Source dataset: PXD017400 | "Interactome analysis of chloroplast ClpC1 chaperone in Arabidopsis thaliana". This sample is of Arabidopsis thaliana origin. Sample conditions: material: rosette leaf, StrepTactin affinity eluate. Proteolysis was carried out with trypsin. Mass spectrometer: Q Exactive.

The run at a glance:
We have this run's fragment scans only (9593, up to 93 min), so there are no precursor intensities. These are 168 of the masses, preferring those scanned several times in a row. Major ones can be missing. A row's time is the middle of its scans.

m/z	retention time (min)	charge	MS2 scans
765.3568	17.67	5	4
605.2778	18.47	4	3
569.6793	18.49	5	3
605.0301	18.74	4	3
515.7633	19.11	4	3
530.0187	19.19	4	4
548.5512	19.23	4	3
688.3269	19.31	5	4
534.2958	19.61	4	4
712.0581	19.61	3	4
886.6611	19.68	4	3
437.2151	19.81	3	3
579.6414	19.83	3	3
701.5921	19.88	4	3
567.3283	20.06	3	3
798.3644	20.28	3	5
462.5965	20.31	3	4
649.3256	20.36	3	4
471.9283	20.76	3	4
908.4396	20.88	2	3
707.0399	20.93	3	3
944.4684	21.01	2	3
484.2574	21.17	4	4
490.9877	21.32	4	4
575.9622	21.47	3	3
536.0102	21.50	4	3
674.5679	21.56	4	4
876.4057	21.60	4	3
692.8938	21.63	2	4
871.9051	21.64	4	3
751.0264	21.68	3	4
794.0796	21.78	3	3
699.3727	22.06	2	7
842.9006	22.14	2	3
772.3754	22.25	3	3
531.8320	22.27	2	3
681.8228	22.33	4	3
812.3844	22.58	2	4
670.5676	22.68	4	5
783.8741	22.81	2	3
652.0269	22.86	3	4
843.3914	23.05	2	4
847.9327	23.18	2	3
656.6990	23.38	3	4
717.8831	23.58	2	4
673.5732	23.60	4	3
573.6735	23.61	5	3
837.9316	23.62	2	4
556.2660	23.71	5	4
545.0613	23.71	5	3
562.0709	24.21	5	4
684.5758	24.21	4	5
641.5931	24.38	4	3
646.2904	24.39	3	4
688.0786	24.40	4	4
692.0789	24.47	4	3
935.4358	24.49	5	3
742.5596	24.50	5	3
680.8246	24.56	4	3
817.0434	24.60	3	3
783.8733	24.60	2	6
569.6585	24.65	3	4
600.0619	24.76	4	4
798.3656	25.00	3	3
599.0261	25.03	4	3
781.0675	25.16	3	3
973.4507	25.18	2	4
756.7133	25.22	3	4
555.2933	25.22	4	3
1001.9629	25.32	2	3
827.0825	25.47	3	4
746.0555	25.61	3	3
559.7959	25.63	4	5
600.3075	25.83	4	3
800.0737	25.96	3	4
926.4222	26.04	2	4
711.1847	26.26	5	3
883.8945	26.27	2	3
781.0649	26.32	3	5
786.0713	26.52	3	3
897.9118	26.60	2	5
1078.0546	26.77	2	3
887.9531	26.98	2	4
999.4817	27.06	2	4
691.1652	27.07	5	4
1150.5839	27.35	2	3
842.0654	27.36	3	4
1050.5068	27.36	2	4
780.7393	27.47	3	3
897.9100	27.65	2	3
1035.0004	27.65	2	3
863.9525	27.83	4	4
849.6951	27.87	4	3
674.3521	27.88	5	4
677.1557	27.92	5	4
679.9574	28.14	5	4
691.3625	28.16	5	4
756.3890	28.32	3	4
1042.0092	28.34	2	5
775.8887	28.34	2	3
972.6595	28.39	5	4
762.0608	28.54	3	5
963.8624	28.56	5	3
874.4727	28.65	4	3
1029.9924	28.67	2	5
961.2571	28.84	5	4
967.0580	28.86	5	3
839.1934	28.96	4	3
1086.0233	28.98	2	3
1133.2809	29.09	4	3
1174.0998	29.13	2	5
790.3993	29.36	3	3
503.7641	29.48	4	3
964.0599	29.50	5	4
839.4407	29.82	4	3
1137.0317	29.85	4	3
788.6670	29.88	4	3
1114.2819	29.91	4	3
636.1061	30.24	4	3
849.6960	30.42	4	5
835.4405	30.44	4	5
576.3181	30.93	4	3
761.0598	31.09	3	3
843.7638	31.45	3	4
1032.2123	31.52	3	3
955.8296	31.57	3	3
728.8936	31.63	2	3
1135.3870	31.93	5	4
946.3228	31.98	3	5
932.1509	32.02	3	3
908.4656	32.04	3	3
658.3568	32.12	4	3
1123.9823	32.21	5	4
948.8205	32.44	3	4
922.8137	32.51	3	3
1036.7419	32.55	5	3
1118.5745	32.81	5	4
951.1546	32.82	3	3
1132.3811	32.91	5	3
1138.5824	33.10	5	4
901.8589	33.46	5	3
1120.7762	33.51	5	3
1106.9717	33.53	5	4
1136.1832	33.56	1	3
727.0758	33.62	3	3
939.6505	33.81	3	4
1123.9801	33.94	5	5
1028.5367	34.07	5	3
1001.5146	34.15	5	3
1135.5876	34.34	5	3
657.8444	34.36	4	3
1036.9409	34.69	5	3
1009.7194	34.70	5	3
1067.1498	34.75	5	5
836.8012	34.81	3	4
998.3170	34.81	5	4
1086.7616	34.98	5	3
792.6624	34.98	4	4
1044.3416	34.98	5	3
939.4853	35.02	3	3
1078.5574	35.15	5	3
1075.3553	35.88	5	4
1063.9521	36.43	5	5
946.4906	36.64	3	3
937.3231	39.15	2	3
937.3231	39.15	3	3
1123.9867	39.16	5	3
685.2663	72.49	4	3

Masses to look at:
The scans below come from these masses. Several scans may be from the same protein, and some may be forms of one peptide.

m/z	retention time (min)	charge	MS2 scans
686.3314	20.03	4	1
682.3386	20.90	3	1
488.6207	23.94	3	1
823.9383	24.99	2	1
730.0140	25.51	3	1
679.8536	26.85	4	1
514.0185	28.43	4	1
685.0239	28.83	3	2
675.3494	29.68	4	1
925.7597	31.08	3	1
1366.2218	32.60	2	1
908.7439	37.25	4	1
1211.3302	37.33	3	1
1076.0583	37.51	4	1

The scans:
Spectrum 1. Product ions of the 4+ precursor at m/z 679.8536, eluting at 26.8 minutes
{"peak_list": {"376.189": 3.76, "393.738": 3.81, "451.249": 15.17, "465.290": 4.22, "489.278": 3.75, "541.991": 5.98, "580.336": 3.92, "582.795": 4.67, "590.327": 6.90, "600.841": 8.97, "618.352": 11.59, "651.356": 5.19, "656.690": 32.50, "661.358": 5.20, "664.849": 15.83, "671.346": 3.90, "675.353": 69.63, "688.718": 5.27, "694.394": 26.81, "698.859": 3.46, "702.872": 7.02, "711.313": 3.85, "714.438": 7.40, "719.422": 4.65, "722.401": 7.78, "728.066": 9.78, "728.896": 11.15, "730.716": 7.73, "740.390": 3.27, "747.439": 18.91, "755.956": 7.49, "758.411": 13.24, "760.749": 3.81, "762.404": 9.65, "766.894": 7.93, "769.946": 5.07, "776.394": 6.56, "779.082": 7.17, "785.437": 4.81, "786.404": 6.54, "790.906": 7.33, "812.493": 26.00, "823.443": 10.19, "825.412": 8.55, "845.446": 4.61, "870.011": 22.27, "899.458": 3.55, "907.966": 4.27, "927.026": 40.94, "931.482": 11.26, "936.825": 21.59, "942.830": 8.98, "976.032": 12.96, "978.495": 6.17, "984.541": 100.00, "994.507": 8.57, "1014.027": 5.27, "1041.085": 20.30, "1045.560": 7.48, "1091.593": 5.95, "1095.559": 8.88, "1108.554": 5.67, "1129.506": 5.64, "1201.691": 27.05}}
Possible identities:
* QLFHYAAADELKQLADDREAALAR with an M+1 precursor (confidence 90%)
Source protein: F21O3.2 protein (F21O3.2, Q9S7A6)
Labelled peaks:
675.353  prec-NH3⁴⁺
664.849  y12²⁺
451.249  y8²⁺
728.896  y13²⁺
1095.559  y20²⁺
825.412  y22³⁺
730.716  y20³⁺
776.394  y21³⁺
786.404  b21³⁺
978.495  y18²⁺
1129.506  b10-NH3
1014.027  y19²⁺
785.437  y14²⁺
907.966  b16²⁺
393.738  y7²⁺
899.458  b16-NH3²⁺

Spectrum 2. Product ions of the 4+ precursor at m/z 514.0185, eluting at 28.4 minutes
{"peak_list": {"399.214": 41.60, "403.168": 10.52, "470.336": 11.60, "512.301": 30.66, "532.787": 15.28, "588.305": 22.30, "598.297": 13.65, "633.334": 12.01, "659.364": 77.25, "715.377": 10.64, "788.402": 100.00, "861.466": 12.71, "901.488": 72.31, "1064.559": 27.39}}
Possible identities:
* QKQFTVEQYIEFLSHR (confidence 90%)
Source protein: GDSL esterase/lipase At5g45950 (At5g45950, Q9FJ41)
Labelled peaks:
788.402  y6
659.364  y5
901.488  y7
399.214  y3
512.301  y4
1064.559  y8
588.305  y9-NH3²⁺
532.787  y8²⁺
633.334  b5
715.377  b6-NH3

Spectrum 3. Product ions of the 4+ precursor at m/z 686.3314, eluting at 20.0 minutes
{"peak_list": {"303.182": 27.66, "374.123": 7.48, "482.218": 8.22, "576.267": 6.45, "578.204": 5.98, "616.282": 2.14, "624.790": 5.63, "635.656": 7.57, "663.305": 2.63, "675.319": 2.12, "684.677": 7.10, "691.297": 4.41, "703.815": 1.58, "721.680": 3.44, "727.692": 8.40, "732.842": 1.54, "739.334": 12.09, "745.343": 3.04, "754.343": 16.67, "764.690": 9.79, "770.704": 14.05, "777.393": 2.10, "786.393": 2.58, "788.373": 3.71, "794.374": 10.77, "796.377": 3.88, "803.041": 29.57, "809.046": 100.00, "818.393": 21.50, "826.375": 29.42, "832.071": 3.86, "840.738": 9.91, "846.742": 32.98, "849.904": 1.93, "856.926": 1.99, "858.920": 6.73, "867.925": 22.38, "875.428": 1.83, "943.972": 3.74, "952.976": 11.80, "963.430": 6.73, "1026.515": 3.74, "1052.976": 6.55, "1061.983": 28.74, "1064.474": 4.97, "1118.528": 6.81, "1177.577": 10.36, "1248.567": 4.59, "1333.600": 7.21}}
Possible identities: no reliable match

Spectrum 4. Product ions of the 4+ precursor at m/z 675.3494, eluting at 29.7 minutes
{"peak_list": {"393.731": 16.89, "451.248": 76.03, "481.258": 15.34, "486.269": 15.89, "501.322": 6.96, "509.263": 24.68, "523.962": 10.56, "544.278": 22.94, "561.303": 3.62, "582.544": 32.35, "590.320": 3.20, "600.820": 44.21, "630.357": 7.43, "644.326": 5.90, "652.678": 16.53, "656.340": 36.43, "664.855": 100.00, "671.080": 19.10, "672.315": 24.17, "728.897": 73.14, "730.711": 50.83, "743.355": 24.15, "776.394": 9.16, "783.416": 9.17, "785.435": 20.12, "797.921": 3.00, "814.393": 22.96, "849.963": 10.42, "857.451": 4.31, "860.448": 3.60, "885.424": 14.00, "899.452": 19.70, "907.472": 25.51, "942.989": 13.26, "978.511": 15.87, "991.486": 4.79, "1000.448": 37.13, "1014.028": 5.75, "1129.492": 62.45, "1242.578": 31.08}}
Possible identities:
* [-17.0265]-QLFHYAAADELKQLADDREAALAR (confidence 90%)
Source protein: F21O3.2 protein (F21O3.2, Q9S7A6)
Labelled peaks:
664.855  y12²⁺
451.248  y8²⁺
728.897  y13²⁺
1129.492  b10
730.711  y20³⁺
600.820  y11²⁺
1000.448  b9
656.340  y12-NH3²⁺
1242.578  b11
907.472  y16²⁺
672.315  b5
743.355  b6
814.393  b7
544.278  y10²⁺
785.435  y14²⁺
899.452  b16²⁺
671.080  prec-NH3⁴⁺
393.731  y7²⁺
652.678  y18³⁺
486.269  y13³⁺
978.511  y18²⁺
885.424  b8
942.989  y17²⁺
523.962  y14³⁺
849.963  y15²⁺
776.394  y21³⁺
630.357  y6
501.322  y5
1014.028  y19²⁺

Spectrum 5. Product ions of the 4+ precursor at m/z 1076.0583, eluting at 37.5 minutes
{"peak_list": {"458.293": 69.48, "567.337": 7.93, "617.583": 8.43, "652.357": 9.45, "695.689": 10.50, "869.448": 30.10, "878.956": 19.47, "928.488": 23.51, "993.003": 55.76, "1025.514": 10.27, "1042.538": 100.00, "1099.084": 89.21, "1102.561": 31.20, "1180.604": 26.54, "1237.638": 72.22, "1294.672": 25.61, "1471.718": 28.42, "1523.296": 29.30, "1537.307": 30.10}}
Possible identities:
* RAQEAVVN[+0.9840]GRPFSETLVEVLYNINEQLQTDDVDVPLTK (confidence 90%)
Source protein: ATP synthase gamma chain 1, chloroplastic (ATPC1, Q01908)
Labelled peaks:
1042.538  b19²⁺
1099.084  b20²⁺
1237.638  b22²⁺
458.293  y4
993.003  b18²⁺
1102.561  y10
869.448  b8
1180.604  b21²⁺
928.488  b17²⁺
878.956  b16²⁺

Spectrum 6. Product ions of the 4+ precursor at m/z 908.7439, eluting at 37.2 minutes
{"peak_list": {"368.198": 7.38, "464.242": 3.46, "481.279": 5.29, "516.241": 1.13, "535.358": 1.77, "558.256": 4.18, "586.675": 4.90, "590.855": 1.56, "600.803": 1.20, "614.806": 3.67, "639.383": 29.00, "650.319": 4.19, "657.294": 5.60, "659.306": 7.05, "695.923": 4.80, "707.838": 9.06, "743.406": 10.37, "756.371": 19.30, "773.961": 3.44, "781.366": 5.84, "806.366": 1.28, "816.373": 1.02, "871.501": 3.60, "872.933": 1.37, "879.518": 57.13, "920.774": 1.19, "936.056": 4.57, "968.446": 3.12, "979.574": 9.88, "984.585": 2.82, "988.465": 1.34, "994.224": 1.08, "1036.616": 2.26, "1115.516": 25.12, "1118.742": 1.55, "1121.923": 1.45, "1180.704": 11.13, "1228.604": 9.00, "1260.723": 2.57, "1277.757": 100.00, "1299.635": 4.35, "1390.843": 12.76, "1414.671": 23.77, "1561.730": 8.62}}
Possible identities:
* FSDGHIVPDFIADFISIPNGVLPPVLKPGVDISR (confidence 99%)
Source protein: GDSL esterase/lipase ESM1 (ESM1, Q9LJG3)
Labelled peaks:
1277.757  y12
879.518  y17²⁺
639.383  y12²⁺
1115.516  b10
1414.671  b13
756.371  b7
1390.843  y13
1180.704  y11
743.406  y7
979.574  y19²⁺
707.838  b13²⁺
1228.604  b11
1561.730  b14
659.306  internal PDFIAD
781.366  b14²⁺
657.294  b6
481.279  internal PNGVL
586.675  y17³⁺
695.923  y13²⁺
936.056  y18²⁺
1299.635  b12
650.319  b12²⁺
558.256  b10²⁺
614.806  b11²⁺
871.501  y8
773.961  y15²⁺
968.446  b9
984.585  y9
1260.723  y12-NH3
535.358  internal PPVLK
590.855  y11²⁺

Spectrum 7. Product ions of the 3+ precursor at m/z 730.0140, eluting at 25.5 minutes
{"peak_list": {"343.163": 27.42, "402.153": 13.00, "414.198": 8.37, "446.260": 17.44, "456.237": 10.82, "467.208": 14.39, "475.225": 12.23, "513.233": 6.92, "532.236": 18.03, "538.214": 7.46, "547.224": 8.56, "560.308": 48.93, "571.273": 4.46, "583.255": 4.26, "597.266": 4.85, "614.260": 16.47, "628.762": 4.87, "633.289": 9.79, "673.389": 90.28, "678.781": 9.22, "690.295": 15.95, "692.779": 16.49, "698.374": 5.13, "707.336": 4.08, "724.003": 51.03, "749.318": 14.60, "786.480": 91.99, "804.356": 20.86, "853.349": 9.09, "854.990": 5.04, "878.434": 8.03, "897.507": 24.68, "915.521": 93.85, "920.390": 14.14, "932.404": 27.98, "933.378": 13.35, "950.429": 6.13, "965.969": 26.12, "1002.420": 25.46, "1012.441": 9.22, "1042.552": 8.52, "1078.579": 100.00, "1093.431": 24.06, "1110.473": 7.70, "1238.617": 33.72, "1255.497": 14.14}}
Possible identities:
* QEYKTGNEC[+57.0215]YELLNDLAK (confidence 99%)
Source protein: GDSL esterase/lipase ESM1 (ESM1, Q9LJG3)
Labelled peaks:
1078.579  y9
915.521  y8
786.480  y7
673.389  y6
724.003  prec-H2O³⁺
560.308  y5
1238.617  y10
932.404  b8-H2O
343.163  internal LND
965.969  y16²⁺
897.507  y8-H2O
1093.431  b9-NH3
804.356  b7-NH3
532.236  b4-NH3
446.260  y4
692.779  b11-H2O²⁺
749.318  b12-H2O²⁺
467.208  b8-NH3²⁺
920.390  b15-H2O²⁺
1255.497  b10-H2O
933.378  b8-NH3
633.289  b5-NH3
1012.441  b17-H2O²⁺
547.224  b9-NH3²⁺
414.198  internal NDLA
1110.473  b9
950.429  b8
628.762  b10-NH3²⁺
707.336  b6

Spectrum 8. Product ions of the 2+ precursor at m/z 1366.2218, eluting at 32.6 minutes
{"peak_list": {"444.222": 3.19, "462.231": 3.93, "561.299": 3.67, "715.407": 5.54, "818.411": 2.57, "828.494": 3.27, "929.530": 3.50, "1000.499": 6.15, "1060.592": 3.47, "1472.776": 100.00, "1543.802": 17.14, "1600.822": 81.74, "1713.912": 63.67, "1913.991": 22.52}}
Possible identities:
* GVSFAVADASILGAPVESMTLNQQVVK (confidence 90%)
Source protein: GDSL esterase/lipase ESM1 (ESM1, Q9LJG3)
Labelled peaks:
1472.776  y13
1600.822  y15
1713.912  y16
1543.802  y14
1000.499  b11-H2O
715.407  y6
462.231  b5
561.299  b6
929.530  y8
1060.592  y9
828.494  y7
444.222  b5-H2O
818.411  b9

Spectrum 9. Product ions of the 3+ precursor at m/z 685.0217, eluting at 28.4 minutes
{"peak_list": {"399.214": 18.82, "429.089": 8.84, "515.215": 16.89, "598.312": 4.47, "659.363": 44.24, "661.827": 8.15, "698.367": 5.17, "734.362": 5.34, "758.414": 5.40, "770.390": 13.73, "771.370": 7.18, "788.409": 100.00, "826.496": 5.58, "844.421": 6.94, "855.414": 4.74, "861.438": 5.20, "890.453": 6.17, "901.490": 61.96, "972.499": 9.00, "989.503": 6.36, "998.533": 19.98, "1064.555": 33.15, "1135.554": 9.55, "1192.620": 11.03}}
The same neutral mass as scan 2, in a different charge state and at about the same time. Recurring here: that scan's y3, y5, y6, y7 and y8.
Possible identities:
* QKQFTVEQYIEFLSHR (confidence 90%)
Source protein: GDSL esterase/lipase At5g45950 (At5g45950, Q9FJ41)
Labelled peaks:
788.409  y6
901.490  y7
659.363  y5
1064.555  y8
399.214  y3
770.390  y6-H2O
1192.620  y9
1135.554  b9-NH3
771.370  y6-NH3
844.421  b7-NH3
989.503  b8
890.453  y14-NH3²⁺
861.438  b7

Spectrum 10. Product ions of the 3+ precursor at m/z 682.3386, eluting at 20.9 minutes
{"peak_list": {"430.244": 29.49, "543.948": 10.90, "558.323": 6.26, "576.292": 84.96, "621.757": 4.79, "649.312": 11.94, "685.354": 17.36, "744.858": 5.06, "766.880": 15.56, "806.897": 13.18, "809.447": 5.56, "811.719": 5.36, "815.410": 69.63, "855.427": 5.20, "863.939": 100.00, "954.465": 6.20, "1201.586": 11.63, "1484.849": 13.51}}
Possible identities:
* GNFPPYGENFINHKPTGR (confidence 90%)
Source protein: GDSL esterase/lipase At5g45950 (At5g45950, Q9FJ41)
Labelled peaks:
863.939  y15²⁺
576.292  y15³⁺
815.410  y14²⁺
430.244  y4
685.354  y12²⁺
766.880  y13²⁺
806.897  y14-NH3²⁺
809.447  y7
855.427  y15-NH3²⁺

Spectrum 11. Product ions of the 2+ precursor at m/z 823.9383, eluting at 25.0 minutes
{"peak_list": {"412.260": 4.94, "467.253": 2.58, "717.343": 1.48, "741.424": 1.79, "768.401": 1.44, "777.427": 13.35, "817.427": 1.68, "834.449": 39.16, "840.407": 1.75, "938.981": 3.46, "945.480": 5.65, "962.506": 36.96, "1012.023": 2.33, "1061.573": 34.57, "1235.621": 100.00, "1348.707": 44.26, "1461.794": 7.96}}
Possible identities:
* NALIC[+71.0371]VQGPGYITAR (confidence 90%)
Source protein: DNA-directed RNA polymerase subunit alpha (rpoA, P56762)
Labelled peaks:
1235.621  y11
1348.707  y12
834.449  y8
962.506  y9
1061.573  y10
777.427  y7
1461.794  y13
945.480  y9-NH3
412.260  b4
817.427  y8-NH3

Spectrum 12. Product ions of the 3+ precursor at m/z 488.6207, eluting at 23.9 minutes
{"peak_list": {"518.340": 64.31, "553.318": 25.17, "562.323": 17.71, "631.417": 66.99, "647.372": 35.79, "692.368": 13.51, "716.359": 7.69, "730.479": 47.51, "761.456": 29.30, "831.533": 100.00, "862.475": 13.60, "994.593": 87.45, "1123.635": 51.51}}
Possible identities:
* GLGLEYTVISVGKK (confidence 90%)
Source protein: ATP synthase gamma chain 1, chloroplastic (ATPC1, Q01908)
Labelled peaks:
831.533  y8
994.593  y9
631.417  y6
1123.635  y10
730.479  y7
647.372  y12²⁺
553.318  y10-H2O²⁺
562.323  y10²⁺
716.359  b7-H2O

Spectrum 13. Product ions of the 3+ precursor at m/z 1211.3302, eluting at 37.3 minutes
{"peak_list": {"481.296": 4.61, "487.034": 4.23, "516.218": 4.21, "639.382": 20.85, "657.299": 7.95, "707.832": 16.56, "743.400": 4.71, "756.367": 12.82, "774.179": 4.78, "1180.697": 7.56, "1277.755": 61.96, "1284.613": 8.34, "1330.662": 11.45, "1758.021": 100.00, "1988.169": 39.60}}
Same neutral mass as scan 6, at another charge and at about the same time. Recurring here: that scan's b6, b7, b13²⁺, y7, y11, y12 and y12²⁺.
Possible identities:
* FSDGHIVPDFIADFISIPNGVLPPVLKPGVDISR (confidence 60%)
* none of these (confidence 40%)
Source protein: GDSL esterase/lipase ESM1 (ESM1, Q9LJG3), if the peptide is right
Labelled peaks:
1758.021  y17
1277.755  y12
639.382  y12²⁺
707.832  b13²⁺
756.367  b7
657.299  b6
1180.697  y11
743.400  y7

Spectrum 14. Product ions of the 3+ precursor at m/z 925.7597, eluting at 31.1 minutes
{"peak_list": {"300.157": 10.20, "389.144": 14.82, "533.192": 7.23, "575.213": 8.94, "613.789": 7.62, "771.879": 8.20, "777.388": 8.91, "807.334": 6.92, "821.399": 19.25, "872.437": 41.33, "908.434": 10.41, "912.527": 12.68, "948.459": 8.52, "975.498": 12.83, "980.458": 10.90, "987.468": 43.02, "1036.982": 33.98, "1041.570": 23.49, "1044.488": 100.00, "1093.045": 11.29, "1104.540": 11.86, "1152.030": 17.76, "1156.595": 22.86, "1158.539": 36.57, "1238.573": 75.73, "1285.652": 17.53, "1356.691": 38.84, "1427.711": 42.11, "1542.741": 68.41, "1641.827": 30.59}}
Possible identities:
* GEIC[+57.0215]DINGTC[+71.0371]VDAAEDEFFRLTTK (confidence 90%)
Source protein: ATP synthase gamma chain 1, chloroplastic (ATPC1, Q01908)
Labelled peaks:
1044.488  y18²⁺
1238.573  y21²⁺
1542.741  y13
987.468  y17²⁺
1427.711  y12
1356.691  y11
1158.539  y20²⁺
1641.827  y14
1041.570  y8
1156.595  y9
821.399  y14²⁺
1285.652  y10
912.527  y7
908.434  y15²⁺
300.157  b3
575.213  b5
771.879  y13²⁺

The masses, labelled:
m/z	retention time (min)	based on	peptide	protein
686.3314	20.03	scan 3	no label	-
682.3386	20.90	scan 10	GNFPPYGENFINHKPTGR	At5g45950
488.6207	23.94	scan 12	GLGLEYTVISVGKK	ATPC1
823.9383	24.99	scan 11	NALIC[+71.0371]VQGPGYITAR	rpoA
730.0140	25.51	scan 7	QEYKTGNEC[+57.0215]YELLNDLAK	ESM1
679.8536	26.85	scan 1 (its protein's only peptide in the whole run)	QLFHYAAADELKQLADDREAALAR with an M+1 precursor	F21O3.2 (rests on one peptide)
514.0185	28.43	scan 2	QKQFTVEQYIEFLSHR	At5g45950
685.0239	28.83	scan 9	QKQFTVEQYIEFLSHR	At5g45950
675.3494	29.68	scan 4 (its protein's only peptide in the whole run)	[-17.0265]-QLFHYAAADELKQLADDREAALAR	F21O3.2 (rests on one peptide)
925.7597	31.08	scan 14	GEIC[+57.0215]DINGTC[+71.0371]VDAAEDEFFRLTTK	ATPC1
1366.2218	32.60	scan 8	GVSFAVADASILGAPVESMTLNQQVVK	ESM1
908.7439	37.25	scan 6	FSDGHIVPDFIADFISIPNGVLPPVLKPGVDISR	ESM1
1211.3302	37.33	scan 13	FSDGHIVPDFIADFISIPNGVLPPVLKPGVDISR (uncertain)	ESM1, if the peptide is right
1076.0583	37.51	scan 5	RAQEAVVN[+0.9840]GRPFSETLVEVLYNINEQLQTDDVDVPLTK	ATPC1

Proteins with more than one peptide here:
- Scans 2, 9 and 10: 2 peptides of GDSL esterase/lipase At5g45950 (At5g45950, Q9FJ41). These scans cover residues 63-80 and 191-206 of its 357 residues.
- Scans 5, 12 and 14: 3 peptides of ATP synthase gamma chain 1, chloroplastic (ATPC1, Q01908). These scans cover residues 83-120, 159-172 and 246-269 of its 373 residues.
- Scans 6, 7 and 8: 3 peptides of GDSL esterase/lipase ESM1 (ESM1, Q9LJG3). These scans cover residues 77-137 and 221-238 of its 392 residues. Scan 13 may belong here too.